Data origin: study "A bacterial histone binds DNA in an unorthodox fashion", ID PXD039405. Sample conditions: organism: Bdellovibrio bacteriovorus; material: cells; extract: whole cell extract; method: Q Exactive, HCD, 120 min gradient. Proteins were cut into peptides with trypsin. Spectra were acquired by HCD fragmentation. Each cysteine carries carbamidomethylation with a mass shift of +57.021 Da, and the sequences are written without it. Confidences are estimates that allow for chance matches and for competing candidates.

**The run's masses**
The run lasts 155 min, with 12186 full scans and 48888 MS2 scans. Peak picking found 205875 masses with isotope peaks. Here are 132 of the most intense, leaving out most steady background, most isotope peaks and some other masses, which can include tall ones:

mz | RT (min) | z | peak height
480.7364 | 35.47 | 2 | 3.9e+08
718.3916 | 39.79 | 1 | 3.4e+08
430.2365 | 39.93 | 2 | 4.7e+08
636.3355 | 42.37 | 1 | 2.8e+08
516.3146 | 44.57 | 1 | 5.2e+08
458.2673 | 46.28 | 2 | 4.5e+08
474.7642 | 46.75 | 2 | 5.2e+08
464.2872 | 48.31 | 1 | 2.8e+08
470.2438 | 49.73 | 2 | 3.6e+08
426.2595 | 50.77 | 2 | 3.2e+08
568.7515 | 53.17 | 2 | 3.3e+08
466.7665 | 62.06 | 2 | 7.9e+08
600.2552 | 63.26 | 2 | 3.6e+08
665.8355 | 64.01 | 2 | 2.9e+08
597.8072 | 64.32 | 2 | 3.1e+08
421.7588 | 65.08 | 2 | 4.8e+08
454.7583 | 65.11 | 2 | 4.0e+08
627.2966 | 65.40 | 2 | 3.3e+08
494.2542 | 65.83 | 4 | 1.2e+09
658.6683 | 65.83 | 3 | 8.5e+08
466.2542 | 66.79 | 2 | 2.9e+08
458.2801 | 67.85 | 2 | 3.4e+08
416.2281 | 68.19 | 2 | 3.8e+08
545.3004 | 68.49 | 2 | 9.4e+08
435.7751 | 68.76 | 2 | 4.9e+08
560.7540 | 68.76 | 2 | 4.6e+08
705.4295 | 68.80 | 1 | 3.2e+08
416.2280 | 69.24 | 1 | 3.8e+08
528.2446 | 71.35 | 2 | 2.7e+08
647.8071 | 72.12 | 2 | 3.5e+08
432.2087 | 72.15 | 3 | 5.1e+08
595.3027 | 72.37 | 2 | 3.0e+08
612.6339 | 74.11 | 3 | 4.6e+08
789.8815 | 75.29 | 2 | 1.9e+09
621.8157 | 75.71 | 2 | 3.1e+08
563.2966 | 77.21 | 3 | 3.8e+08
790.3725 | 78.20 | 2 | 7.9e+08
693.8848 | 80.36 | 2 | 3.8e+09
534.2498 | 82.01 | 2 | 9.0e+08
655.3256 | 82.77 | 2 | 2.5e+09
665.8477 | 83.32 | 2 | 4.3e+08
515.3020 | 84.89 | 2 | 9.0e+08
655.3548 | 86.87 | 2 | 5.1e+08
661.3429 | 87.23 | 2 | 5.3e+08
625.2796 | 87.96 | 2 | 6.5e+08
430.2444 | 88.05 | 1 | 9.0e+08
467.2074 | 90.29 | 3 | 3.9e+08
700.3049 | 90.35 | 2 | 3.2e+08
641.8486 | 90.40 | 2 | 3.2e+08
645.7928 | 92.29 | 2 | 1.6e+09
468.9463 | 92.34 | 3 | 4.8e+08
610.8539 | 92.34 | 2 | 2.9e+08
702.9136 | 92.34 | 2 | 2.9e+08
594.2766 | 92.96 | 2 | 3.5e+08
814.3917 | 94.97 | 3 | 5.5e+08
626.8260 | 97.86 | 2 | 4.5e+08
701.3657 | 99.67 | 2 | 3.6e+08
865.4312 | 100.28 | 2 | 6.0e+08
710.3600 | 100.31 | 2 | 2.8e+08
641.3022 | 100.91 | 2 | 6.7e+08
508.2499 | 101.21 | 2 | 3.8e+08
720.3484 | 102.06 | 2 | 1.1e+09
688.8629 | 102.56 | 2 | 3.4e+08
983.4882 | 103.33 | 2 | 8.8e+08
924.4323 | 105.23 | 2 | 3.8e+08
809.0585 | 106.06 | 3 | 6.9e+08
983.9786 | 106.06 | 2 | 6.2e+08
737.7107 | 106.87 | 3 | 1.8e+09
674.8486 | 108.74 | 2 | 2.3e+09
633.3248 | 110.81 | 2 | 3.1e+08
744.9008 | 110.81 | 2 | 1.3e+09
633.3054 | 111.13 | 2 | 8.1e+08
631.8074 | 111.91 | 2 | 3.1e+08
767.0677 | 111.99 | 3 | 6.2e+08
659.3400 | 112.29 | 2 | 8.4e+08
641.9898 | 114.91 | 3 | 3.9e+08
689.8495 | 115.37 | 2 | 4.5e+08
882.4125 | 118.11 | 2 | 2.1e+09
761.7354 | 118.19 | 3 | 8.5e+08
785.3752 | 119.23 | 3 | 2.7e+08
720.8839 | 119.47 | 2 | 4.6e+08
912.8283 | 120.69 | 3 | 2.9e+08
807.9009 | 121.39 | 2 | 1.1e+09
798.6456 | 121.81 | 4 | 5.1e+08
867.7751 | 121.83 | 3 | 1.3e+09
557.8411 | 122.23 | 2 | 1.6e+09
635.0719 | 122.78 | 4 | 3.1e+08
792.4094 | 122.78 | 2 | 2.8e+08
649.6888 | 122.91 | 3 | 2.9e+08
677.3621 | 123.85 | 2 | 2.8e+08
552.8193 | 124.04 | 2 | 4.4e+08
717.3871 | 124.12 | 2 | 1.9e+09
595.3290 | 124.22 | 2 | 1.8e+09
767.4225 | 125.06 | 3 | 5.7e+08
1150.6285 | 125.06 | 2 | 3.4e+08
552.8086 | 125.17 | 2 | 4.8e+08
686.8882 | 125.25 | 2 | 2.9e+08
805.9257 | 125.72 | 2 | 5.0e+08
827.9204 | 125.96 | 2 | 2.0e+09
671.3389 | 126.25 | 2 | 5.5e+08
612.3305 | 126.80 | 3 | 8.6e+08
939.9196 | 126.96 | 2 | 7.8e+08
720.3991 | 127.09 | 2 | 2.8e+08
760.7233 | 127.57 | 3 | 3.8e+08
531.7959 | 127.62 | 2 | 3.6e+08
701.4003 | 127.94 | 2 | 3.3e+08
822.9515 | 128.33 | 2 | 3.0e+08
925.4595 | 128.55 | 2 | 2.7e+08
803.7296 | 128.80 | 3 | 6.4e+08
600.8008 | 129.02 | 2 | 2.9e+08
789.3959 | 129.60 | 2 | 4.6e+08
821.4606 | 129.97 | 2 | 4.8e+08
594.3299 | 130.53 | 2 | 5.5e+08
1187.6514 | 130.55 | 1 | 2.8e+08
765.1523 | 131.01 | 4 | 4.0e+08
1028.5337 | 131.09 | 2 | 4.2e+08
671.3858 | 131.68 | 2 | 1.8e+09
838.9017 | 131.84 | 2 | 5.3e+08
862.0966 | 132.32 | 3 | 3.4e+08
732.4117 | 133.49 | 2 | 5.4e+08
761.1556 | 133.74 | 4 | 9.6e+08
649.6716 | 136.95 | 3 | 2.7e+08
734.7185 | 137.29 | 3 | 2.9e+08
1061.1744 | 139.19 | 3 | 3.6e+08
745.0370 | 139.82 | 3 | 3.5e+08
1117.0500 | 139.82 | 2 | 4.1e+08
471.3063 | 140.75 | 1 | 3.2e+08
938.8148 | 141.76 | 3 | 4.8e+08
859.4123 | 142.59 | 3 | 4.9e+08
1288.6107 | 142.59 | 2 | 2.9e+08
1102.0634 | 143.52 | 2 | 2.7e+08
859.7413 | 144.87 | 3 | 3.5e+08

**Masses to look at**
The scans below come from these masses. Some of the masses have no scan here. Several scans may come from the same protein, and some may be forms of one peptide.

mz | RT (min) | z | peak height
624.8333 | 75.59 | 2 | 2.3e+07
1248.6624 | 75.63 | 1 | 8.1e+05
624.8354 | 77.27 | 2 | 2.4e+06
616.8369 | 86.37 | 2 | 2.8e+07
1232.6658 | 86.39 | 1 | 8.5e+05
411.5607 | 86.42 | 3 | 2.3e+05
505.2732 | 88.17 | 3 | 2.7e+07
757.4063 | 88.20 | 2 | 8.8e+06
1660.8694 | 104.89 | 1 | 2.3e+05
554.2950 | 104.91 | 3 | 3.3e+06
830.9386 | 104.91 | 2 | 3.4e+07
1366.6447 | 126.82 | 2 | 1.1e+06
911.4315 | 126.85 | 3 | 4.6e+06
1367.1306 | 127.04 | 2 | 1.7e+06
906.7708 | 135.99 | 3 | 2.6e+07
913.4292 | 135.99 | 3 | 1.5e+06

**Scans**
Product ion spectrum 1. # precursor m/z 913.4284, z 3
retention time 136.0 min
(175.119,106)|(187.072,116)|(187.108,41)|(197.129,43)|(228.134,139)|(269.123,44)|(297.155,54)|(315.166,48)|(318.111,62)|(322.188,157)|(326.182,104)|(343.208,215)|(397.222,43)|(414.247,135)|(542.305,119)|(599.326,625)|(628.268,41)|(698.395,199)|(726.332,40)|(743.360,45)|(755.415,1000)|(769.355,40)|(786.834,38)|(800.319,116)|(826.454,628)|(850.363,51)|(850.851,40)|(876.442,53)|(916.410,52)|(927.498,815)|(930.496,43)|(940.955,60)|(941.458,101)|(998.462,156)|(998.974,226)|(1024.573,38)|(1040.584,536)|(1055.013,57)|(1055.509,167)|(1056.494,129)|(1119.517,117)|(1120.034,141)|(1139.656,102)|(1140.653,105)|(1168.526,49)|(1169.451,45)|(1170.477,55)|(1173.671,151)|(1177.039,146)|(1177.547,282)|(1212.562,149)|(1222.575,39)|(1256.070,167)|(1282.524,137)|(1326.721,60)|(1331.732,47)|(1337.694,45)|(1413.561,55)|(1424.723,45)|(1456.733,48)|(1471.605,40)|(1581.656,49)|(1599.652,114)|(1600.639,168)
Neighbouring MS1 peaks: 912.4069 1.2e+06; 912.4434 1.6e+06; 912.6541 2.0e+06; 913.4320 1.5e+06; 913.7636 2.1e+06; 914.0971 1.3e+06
Peak assignments: [(175.119, "y1"), (187.072, "int(AD)"), (187.108, "int(VS)"), (228.134, "b3"), (297.155, "b4-H2O"), (315.166, "b4"), (318.111, "int(MGE)"), (326.182, "y3-NH3"), (343.208, "y3"), (397.222, "y4-NH3"), (414.247, "y4"), (542.305, "y5"), (599.326, "y6"), (698.395, "y7"), (743.360, "b8"), (755.415, "y8"), (826.454, "y9"), (927.498, "y10"), (940.955, "y18++"), (941.458, "y18++ isotope"), (998.462, "y19++"), (1040.584, "y11"), (1055.013, "y20++"), (1119.517, "y21++"), (1139.656, "y12"), (1140.653, "y12 isotope"), (1168.526, "y22-NH3++"), (1169.451, "b11"), (1177.039, "y22++"), (1177.547, "y22++ isotope"), (1212.562, "y23++"), (1256.070, "y24++"), (1282.524, "b12"), (1413.561, "b13"), (1599.652, "b15")]
Top hit: AGVSADEIDECIMGEVLTAGVGQAPAR plus a sodium ion in place of a proton (+21.982 Da), site not determined
ID confidence: strong, 90%
From: Probable acetyl-CoA acetyltransferase (Bd2095, Q6MLB9)

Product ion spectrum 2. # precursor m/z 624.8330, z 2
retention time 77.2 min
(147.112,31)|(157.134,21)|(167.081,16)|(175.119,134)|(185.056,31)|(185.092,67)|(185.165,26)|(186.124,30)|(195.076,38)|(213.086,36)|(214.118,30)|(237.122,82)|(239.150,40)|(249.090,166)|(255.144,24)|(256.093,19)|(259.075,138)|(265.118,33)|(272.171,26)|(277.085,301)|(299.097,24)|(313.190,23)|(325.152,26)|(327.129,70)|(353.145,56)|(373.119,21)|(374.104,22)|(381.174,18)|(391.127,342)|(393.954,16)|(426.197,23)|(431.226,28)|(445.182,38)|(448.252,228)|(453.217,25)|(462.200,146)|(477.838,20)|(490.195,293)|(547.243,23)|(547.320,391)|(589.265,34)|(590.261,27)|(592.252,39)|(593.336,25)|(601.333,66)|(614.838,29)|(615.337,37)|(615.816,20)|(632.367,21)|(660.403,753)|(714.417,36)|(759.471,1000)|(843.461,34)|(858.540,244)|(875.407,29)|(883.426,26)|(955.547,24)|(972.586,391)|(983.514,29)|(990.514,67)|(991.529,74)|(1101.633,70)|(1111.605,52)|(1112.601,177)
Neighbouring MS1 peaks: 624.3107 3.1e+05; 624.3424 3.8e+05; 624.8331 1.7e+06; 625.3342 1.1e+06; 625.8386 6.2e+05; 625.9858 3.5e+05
Peak assignments: [(175.119, "y1"), (186.124, "int(NV-CO)"), (213.086, "b2-CH4SO"), (214.118, "int(NV)"), (249.090, "a2"), (259.075, "b2-H2O"), (277.085, "b2"), (313.190, "int(NVV)"), (327.129, "b3-CH4SO"), (373.119, "b3-H2O"), (374.104, "b3-NH3"), (391.127, "b3"), (426.197, "b4-CH4SO"), (431.226, "y4-NH3"), (448.252, "y4"), (462.200, "a4"), (490.195, "b4"), (547.320, "y5"), (589.265, "b5"), (660.403, "y6"), (759.471, "y7"), (858.540, "y8"), (955.547, "y9-NH3"), (972.586, "y9"), (1101.633, "y10")]
Top hit: M[Oxidation]ENVVIVSSVR
ID confidence: very strong, 99%
From: Probable acetyl-CoA acetyltransferase (Bd2095, Q6MLB9)

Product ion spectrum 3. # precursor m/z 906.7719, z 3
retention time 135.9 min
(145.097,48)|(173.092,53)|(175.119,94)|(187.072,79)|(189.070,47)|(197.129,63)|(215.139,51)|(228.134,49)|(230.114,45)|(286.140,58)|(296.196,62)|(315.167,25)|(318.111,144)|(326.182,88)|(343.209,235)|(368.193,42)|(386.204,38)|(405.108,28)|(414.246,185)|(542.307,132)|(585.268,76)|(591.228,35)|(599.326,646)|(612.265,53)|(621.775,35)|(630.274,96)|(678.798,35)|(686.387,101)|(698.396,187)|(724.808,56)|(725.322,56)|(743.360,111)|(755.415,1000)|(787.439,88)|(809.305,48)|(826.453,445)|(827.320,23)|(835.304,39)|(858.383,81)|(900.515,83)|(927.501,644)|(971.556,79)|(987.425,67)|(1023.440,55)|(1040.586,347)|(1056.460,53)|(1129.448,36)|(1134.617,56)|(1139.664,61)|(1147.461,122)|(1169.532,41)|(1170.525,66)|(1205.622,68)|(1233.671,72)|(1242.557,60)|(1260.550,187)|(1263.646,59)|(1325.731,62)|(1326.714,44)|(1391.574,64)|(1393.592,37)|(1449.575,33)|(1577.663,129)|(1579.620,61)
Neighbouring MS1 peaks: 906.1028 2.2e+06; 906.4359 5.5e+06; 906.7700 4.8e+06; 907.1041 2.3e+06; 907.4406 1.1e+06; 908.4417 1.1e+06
Peak assignments: [(145.097, "int(TA-CO)"), (173.092, "int(TA)"), (175.119, "y1"), (187.072, "int(AD)"), (189.070, "int(MG)"), (197.129, "int(LT-H2O)"), (215.139, "int(LT)"), (228.134, "b3"), (230.114, "int(TAG)"), (286.140, "int(GEV)"), (315.167, "b4"), (318.111, "int(MGE)"), (326.182, "y3-NH3"), (343.209, "y3"), (368.193, "b5-H2O"), (386.204, "b5"), (405.108, "int(DEC)"), (414.246, "y4"), (542.307, "y5"), (599.326, "y6"), (612.265, "b7-H2O"), (630.274, "b7"), (698.396, "y7"), (743.360, "b8"), (755.415, "y8"), (826.453, "y9"), (858.383, "b9"), (927.501, "y10"), (987.425, "b10"), (1040.586, "y11"), (1129.448, "b11-H2O"), (1139.664, "y12"), (1147.461, "b11"), (1260.550, "b12"), (1325.731, "y14"), (1391.574, "b13"), (1577.663, "b15")]
Top hit: AGVSADEIDECIMGEVLTAGVGQAPAR isolated at M+2
ID confidence: very strong, 99%
From: Probable acetyl-CoA acetyltransferase (Bd2095, Q6MLB9)

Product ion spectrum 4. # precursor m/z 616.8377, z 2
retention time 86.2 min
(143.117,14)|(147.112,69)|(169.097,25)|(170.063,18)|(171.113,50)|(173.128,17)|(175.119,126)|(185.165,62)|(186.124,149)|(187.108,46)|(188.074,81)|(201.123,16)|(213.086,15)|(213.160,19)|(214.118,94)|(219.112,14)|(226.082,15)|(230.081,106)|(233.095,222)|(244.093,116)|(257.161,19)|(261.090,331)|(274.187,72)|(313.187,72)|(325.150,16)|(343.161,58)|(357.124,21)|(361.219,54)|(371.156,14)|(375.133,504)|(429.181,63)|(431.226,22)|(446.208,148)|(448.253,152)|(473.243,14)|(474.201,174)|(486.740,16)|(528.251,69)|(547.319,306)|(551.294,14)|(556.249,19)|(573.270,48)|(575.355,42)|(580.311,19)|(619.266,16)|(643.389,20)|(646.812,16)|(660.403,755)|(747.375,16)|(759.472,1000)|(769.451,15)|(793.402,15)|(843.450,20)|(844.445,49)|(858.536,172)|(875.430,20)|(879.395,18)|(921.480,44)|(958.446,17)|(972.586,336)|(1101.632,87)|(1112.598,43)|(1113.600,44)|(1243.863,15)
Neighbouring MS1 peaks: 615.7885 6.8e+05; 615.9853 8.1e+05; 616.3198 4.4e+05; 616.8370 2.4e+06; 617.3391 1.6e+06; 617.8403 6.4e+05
Against scan 2, this peptide measures about 15.99 Da lighter. Shared peaks include scan 2's y1, y4, y5, y6, y7, y8, y9 and y10. Moved by the same mass: scan 2's b2 to 261.090, b3 to 375.133, b4 to 474.201, b5 to 573.270.
Peak assignments: [(169.097, "int(VS-H2O)"), (175.119, "y1"), (185.165, "int(VI-CO)"), (186.124, "int(NV-CO)"), (187.108, "int(VS)"), (213.160, "int(VI)"), (214.118, "int(NV)"), (226.082, "int(EN-H2O)"), (233.095, "a2"), (244.093, "int(EN)"), (257.161, "y2-NH3"), (261.090, "b2"), (274.187, "y2"), (313.187, "int(NVV)"), (325.150, "int(ENV-H2O)"), (343.161, "int(ENV)"), (357.124, "b3-H2O"), (361.219, "y3"), (375.133, "b3"), (431.226, "y4-NH3"), (446.208, "a4"), (448.253, "y4"), (474.201, "b4"), (547.319, "y5"), (556.249, "b5-NH3"), (573.270, "b5"), (660.403, "y6"), (759.472, "y7"), (858.536, "y8"), (972.586, "y9"), (1101.632, "y10")]
Top hit: MENVVIVSSVR
ID confidence: very strong, 99%
From: Probable acetyl-CoA acetyltransferase (Bd2095, Q6MLB9)

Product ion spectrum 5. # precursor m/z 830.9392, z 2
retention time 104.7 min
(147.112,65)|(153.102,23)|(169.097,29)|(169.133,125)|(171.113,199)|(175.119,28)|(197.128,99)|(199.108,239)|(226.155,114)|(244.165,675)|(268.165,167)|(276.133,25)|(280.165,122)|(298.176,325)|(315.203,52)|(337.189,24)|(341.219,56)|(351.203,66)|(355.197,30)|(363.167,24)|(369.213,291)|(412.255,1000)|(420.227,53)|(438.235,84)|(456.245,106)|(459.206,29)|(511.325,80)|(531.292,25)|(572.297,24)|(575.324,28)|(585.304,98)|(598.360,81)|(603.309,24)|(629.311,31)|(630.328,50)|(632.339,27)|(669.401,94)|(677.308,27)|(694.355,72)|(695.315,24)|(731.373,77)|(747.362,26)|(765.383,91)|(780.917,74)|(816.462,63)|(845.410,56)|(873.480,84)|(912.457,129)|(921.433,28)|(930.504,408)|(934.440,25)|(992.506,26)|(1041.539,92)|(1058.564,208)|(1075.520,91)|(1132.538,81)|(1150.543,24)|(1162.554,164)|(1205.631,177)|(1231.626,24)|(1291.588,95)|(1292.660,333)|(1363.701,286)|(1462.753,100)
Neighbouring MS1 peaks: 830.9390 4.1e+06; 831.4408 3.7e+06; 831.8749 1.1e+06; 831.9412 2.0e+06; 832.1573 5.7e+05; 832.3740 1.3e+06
Peak assignments: [(147.112, "y1"), (169.097, "int(PA)"), (169.133, "int(PV-CO)"), (171.113, "a2"), (197.128, "int(PV)"), (199.108, "b2"), (226.155, "y2-H2O"), (244.165, "y2"), (268.165, "int(PVA)"), (276.133, "int(FQ)"), (280.165, "b3-H2O"), (298.176, "b3"), (315.203, "y3"), (341.219, "a4"), (351.203, "b4-H2O"), (355.197, "int(PVAS)"), (363.167, "int(SFQ)"), (369.213, "b4"), (412.255, "y4"), (438.235, "b5-H2O"), (456.245, "b5"), (511.325, "y5"), (585.304, "b6-H2O"), (598.360, "y6"), (603.309, "b6"), (630.328, "int(PVASFQ)"), (669.401, "y7"), (731.373, "b7"), (816.462, "y8"), (845.410, "b9"), (873.480, "y9"), (930.504, "y10"), (1041.539, "y11-NH3"), (1058.564, "y11"), (1132.538, "b12-H2O"), (1150.543, "b12"), (1205.631, "y12"), (1292.660, "y13"), (1363.701, "y14"), (1462.753, "y15")]
Top hit: TPVASFQGGFASVPAPK
ID confidence: very strong, 99%
From: Probable acetyl-CoA acetyltransferase (Bd2095, Q6MLB9)
Likely also present: AGNEESYFAYQLDR (2+, m/z 831.87): y1 175.119, y4 531.292, y5 694.355, y6 765.383, y7 912.457, y8 1075.520, y9 1162.554, y10 1291.588

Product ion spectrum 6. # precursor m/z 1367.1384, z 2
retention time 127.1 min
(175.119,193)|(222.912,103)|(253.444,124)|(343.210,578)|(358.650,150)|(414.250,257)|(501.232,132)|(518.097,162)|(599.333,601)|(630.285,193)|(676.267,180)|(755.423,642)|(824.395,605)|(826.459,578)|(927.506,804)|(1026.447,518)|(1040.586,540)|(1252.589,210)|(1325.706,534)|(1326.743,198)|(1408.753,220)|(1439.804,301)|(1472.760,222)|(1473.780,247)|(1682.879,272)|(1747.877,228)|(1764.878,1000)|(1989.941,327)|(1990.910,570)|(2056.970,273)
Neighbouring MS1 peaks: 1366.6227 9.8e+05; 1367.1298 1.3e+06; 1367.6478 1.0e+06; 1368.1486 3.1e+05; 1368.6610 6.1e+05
Peak assignments: [(175.119, "y1"), (343.210, "y3"), (414.250, "y4"), (501.232, "b6"), (599.333, "y6"), (630.285, "b7"), (755.423, "y8"), (826.459, "y9"), (927.506, "y10"), (1040.586, "y11"), (1325.706, "y14"), (1408.753, "y15-CH4SO"), (1472.760, "y15"), (1989.941, "y19")]
Top hit: AGVSADEIDECIM[Oxidation]GEVLTAGVGQAPAR isolated at M+1
ID confidence: strong, 90%
From: Probable acetyl-CoA acetyltransferase (Bd2095, Q6MLB9)

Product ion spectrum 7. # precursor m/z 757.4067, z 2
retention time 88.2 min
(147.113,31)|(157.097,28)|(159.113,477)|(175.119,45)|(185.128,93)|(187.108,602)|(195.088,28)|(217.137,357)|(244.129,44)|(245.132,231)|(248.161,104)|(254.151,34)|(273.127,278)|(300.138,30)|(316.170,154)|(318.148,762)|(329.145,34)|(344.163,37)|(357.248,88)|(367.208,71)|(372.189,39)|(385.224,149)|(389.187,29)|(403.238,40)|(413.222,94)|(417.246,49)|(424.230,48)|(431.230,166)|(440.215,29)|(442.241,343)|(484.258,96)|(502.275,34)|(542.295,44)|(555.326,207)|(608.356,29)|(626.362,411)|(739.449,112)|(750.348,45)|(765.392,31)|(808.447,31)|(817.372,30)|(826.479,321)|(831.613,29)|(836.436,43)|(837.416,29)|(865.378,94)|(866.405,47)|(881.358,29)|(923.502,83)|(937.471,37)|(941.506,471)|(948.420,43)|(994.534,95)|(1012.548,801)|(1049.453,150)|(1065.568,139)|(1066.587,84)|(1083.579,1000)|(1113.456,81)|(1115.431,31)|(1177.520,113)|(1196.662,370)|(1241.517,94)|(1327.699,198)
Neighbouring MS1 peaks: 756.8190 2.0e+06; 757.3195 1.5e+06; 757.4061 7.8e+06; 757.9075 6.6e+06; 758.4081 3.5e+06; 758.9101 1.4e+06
Peak assignments: [(147.113, "y1"), (159.113, "a2"), (185.128, "int(LA)"), (187.108, "b2"), (195.088, "int(GH)"), (217.137, "int(ML-CO)"), (245.132, "int(ML)"), (248.161, "y2"), (300.138, "b3-H2O"), (316.170, "int(MLA)"), (318.148, "b3"), (367.208, "y3-H2O"), (385.224, "y3"), (403.238, "a4"), (413.222, "b4-H2O"), (424.230, "y4-H2O"), (431.230, "b4"), (442.241, "y4"), (484.258, "b5-H2O"), (502.275, "b5"), (542.295, "y11++"), (555.326, "y5"), (608.356, "y6-H2O"), (626.362, "y6"), (739.449, "y7"), (826.479, "y8"), (923.502, "y9-H2O"), (941.506, "y9"), (994.534, "y10-H2O"), (1012.548, "y10"), (1065.568, "y11-H2O"), (1083.579, "y11"), (1196.662, "y12"), (1327.699, "y13")]
Top hit: SVMLAADSIALGHTK
ID confidence: very strong, 99%
From: Probable acetyl-CoA acetyltransferase (Bd2095, Q6MLB9)
Likely also present: DGVGATM[Oxidation]DSMDLER (2+, m/z 756.82): y1 175.119, b4 329.145, y3 417.246, y6 750.348, y7 865.378, y9 1113.456, y11 1241.517

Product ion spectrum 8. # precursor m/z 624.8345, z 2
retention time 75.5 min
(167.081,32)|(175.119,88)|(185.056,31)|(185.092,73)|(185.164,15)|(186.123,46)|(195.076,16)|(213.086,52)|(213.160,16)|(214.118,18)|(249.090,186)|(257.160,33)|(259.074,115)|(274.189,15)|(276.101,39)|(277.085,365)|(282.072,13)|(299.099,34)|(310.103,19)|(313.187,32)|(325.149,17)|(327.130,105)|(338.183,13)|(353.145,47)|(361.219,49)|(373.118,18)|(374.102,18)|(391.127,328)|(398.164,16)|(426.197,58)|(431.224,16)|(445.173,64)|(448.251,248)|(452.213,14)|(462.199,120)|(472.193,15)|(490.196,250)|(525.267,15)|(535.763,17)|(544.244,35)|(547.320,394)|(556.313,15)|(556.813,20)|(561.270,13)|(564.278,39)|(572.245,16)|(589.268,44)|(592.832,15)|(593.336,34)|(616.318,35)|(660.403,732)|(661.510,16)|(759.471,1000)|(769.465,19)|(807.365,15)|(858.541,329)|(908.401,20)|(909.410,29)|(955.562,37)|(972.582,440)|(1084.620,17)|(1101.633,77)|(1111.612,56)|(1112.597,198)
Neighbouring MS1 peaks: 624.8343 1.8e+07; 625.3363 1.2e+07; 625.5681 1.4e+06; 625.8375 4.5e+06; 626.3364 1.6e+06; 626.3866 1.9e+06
The same precursor as scan 2, but 2 min earlier. Recurring here: scan 2's y1, y4, y5, y6, y7, y8, y9 and y10.
Peak assignments: [(175.119, "y1"), (185.164, "int(VI-CO)"), (186.123, "int(NV-CO)"), (213.086, "b2-CH4SO"), (213.160, "int(VI)"), (214.118, "int(NV)"), (249.090, "a2"), (257.160, "y2-NH3"), (259.074, "b2-H2O"), (274.189, "y2"), (277.085, "b2"), (313.187, "int(NVV)"), (327.130, "b3-CH4SO"), (361.219, "y3"), (373.118, "b3-H2O"), (374.102, "b3-NH3"), (391.127, "b3"), (426.197, "b4-CH4SO"), (431.224, "y4-NH3"), (448.251, "y4"), (462.199, "a4"), (490.196, "b4"), (525.267, "b5-CH4SO"), (547.320, "y5"), (561.270, "a5"), (589.268, "b5"), (592.832, "prec-CH4SO++"), (616.318, "prec-NH3++"), (660.403, "y6"), (759.471, "y7"), (858.541, "y8"), (955.562, "y9-NH3"), (972.582, "y9"), (1101.633, "y10")]
Top hit: M[Oxidation]ENVVIVSSVR
ID confidence: very strong, 99%
From: Probable acetyl-CoA acetyltransferase (Bd2095, Q6MLB9)

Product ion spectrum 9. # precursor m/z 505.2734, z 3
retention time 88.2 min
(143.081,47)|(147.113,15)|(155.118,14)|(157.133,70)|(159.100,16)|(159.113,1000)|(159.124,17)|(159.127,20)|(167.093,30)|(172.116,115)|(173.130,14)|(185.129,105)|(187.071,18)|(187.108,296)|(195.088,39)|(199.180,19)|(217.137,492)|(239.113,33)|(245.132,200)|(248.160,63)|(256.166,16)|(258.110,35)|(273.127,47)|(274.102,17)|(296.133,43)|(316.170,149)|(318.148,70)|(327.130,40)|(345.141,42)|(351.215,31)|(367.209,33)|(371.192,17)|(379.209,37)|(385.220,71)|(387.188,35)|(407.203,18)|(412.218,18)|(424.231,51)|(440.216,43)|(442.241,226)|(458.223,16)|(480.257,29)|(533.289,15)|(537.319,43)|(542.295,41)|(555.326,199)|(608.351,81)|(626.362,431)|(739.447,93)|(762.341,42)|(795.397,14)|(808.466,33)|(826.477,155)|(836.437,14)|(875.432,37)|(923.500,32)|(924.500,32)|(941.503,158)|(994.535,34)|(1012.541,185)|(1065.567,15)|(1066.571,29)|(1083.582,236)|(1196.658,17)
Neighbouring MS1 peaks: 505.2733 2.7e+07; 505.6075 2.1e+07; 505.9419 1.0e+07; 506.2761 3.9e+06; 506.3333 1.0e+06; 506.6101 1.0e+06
Same neutral mass as scan 7, in a different charge state and at about the same time. Shared peaks include that scan's y6, y7, y8, y9, y10, y11, y11++ and y12.
Peak assignments: [(143.081, "int(AA)"), (147.113, "y1"), (157.133, "int(LA-CO)"), (159.113, "a2"), (167.093, "int(GH-CO)"), (185.129, "int(LA)"), (187.071, "int(AD)"), (187.108, "b2"), (195.088, "int(GH)"), (217.137, "int(ML-CO)"), (239.113, "int(HT)"), (245.132, "int(ML)"), (248.160, "y2"), (256.166, "int(LAA)"), (258.110, "int(AAD)"), (274.102, "int(ADS)"), (296.133, "int(GHT)"), (316.170, "int(MLA)"), (318.148, "b3"), (345.141, "int(AADS)"), (367.209, "y3-H2O"), (371.192, "int(LAAD)"), (379.209, "int(ALGH)"), (385.220, "y3"), (387.188, "int(ADSI)"), (424.231, "y4-H2O"), (442.241, "y4"), (533.289, "y11-H2O++"), (537.319, "y5-H2O"), (542.295, "y11++"), (555.326, "y5"), (608.351, "y6-H2O"), (626.362, "y6"), (739.447, "y7"), (808.466, "y8-H2O"), (826.477, "y8"), (923.500, "y9-H2O"), (924.500, "y9-H2O isotope"), (941.503, "y9"), (994.535, "y10-H2O"), (1012.541, "y10"), (1065.567, "y11-H2O"), (1083.582, "y11"), (1196.658, "y12")]
Top hit: SVMLAADSIALGHTK
ID confidence: very strong, 99%
From: Probable acetyl-CoA acetyltransferase (Bd2095, Q6MLB9)

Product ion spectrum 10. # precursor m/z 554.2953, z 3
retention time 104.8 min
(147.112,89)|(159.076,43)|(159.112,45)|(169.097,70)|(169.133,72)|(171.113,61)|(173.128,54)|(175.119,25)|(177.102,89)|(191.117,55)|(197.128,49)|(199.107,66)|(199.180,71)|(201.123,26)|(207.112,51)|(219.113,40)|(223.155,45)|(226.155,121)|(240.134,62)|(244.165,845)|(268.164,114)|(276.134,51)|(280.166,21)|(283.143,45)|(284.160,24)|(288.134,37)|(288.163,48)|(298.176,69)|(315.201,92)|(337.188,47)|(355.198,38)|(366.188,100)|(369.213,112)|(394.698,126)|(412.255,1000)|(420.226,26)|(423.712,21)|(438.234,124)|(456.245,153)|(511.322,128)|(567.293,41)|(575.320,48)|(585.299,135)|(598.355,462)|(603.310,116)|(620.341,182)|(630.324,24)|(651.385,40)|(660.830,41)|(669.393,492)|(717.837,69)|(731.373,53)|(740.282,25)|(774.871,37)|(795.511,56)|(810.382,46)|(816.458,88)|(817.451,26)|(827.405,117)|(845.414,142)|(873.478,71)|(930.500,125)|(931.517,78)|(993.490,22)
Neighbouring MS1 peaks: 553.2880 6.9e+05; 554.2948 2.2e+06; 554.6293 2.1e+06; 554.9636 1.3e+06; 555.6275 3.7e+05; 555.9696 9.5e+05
The same neutral mass as scan 5, at another charge and at about the same time. Shared peaks include scan 5's y3, y4, y5, y6, y7, y8, y9 and y10.
Peak assignments: [(147.112, "y1"), (159.076, "int(AS)"), (169.097, "int(PA)"), (169.133, "int(PV-CO)"), (171.113, "a2"), (191.117, "int(FA-CO)"), (197.128, "int(PV)"), (199.107, "b2"), (219.113, "int(FA)"), (226.155, "y2-H2O"), (244.165, "y2"), (268.164, "int(PVA)"), (276.134, "int(FQ)"), (280.166, "b3-H2O"), (284.160, "int(SVP)"), (298.176, "b3"), (315.201, "y3"), (355.198, "int(PVAS)"), (369.213, "b4"), (412.255, "y4"), (438.234, "b5-H2O"), (456.245, "b5"), (511.322, "y5"), (575.320, "a6"), (585.299, "b6-H2O"), (598.355, "y6"), (603.310, "b6"), (630.324, "int(PVASFQ)"), (651.385, "y7-H2O"), (669.393, "y7"), (731.373, "b7"), (816.458, "y8"), (827.405, "b9-H2O"), (845.414, "b9"), (873.478, "y9"), (930.500, "y10")]
Top hit: TPVASFQGGFASVPAPK
ID confidence: very strong, 99%
From: Probable acetyl-CoA acetyltransferase (Bd2095, Q6MLB9)

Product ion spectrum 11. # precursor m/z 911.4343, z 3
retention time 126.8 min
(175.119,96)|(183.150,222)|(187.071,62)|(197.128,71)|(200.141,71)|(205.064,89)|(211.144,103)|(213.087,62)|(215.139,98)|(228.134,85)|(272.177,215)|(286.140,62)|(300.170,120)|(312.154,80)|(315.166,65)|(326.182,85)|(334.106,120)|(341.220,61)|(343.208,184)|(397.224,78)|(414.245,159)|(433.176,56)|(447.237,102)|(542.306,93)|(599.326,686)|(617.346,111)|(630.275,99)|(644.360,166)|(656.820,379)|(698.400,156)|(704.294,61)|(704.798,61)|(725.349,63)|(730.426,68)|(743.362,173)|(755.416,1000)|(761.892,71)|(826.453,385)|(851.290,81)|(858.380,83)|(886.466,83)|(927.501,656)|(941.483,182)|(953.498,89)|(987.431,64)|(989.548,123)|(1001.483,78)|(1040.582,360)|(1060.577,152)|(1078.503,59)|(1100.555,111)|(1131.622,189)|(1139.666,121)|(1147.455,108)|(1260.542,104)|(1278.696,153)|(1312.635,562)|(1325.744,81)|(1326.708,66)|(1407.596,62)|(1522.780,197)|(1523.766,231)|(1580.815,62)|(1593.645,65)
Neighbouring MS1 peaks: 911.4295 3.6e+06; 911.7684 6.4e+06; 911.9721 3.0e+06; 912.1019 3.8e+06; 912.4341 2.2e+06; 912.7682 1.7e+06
Against scan 1, this peptide measures about 5.98 Da lighter. Recurring here: that scan's y5, y6, y7, y8, y9, y10, y11 and y12. Shifted by that mass: that scan's b13 to 1407.596, b15 to 1593.645.
Peak assignments: [(175.119, "y1"), (187.071, "int(AD)"), (197.128, "int(LT-H2O)"), (200.141, "a3"), (205.064, "int(M[Oxidation]G)"), (215.139, "int(LT)"), (228.134, "b3"), (286.140, "int(GEV)"), (300.170, "y6++"), (315.166, "b4"), (326.182, "y3-NH3"), (334.106, "int(M[Oxidation]GE)"), (343.208, "y3"), (397.224, "y4-NH3"), (414.245, "y4"), (433.176, "int(M[Oxidation]GEV)"), (542.306, "y5"), (599.326, "y6"), (630.275, "b7"), (698.400, "y7"), (725.349, "b8-H2O"), (743.362, "b8"), (755.416, "y8"), (826.453, "y9"), (858.380, "b9"), (927.501, "y10"), (987.431, "b10"), (1040.582, "y11"), (1139.666, "y12"), (1147.455, "b11"), (1260.542, "b12"), (1407.596, "b13"), (1593.645, "b15")]
Top hit: AGVSADEIDECIM[Oxidation]GEVLTAGVGQAPAR
ID confidence: very strong, 99%
From: Probable acetyl-CoA acetyltransferase (Bd2095, Q6MLB9)
Likely also present: WIPIPDVDNQPAMGLR (2+, m/z 911.47): y6 644.360, y9 1001.483, y10 1100.555, y12 1312.635, y14 1522.780

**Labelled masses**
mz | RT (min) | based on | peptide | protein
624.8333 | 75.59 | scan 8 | M[Oxidation]ENVVIVSSVR | Probable acetyl-CoA acetyltransferase (Q6MLB9)
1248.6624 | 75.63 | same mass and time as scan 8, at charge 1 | M[Oxidation]ENVVIVSSVR | Probable acetyl-CoA acetyltransferase (Q6MLB9)
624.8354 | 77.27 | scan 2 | M[Oxidation]ENVVIVSSVR | Probable acetyl-CoA acetyltransferase (Q6MLB9)
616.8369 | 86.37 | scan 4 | MENVVIVSSVR | Probable acetyl-CoA acetyltransferase (Q6MLB9)
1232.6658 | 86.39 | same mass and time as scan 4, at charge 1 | MENVVIVSSVR | Probable acetyl-CoA acetyltransferase (Q6MLB9)
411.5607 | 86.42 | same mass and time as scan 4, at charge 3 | MENVVIVSSVR | Probable acetyl-CoA acetyltransferase (Q6MLB9)
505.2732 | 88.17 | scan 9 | SVMLAADSIALGHTK | Probable acetyl-CoA acetyltransferase (Q6MLB9)
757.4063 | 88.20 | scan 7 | SVMLAADSIALGHTK | Probable acetyl-CoA acetyltransferase (Q6MLB9)
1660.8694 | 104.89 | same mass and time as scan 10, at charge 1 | TPVASFQGGFASVPAPK | Probable acetyl-CoA acetyltransferase (Q6MLB9)
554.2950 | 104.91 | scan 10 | TPVASFQGGFASVPAPK | Probable acetyl-CoA acetyltransferase (Q6MLB9)
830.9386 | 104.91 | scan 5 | TPVASFQGGFASVPAPK | Probable acetyl-CoA acetyltransferase (Q6MLB9)
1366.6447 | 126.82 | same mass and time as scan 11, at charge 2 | AGVSADEIDECIM[Oxidation]GEVLTAGVGQAPAR | Probable acetyl-CoA acetyltransferase (Q6MLB9)
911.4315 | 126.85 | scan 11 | AGVSADEIDECIM[Oxidation]GEVLTAGVGQAPAR | Probable acetyl-CoA acetyltransferase (Q6MLB9)
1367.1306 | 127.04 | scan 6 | AGVSADEIDECIM[Oxidation]GEVLTAGVGQAPAR isolated at M+1 | Probable acetyl-CoA acetyltransferase (Q6MLB9)
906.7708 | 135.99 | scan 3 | AGVSADEIDECIMGEVLTAGVGQAPAR isolated at M+2 | Probable acetyl-CoA acetyltransferase (Q6MLB9)
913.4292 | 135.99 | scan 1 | AGVSADEIDECIMGEVLTAGVGQAPAR with a sodium ion in place of a proton (+21.982 Da); the site is not settled | Probable acetyl-CoA acetyltransferase (Q6MLB9)

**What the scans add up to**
- Scans 1, 2, 3, 4, 5, 6, 7, 8, 9, 10 and 11: 4 peptides of Probable acetyl-CoA acetyltransferase (Bd2095, Q6MLB9). These scans cover residues 1-28, 41-67 and 94-108 of its 391 residues.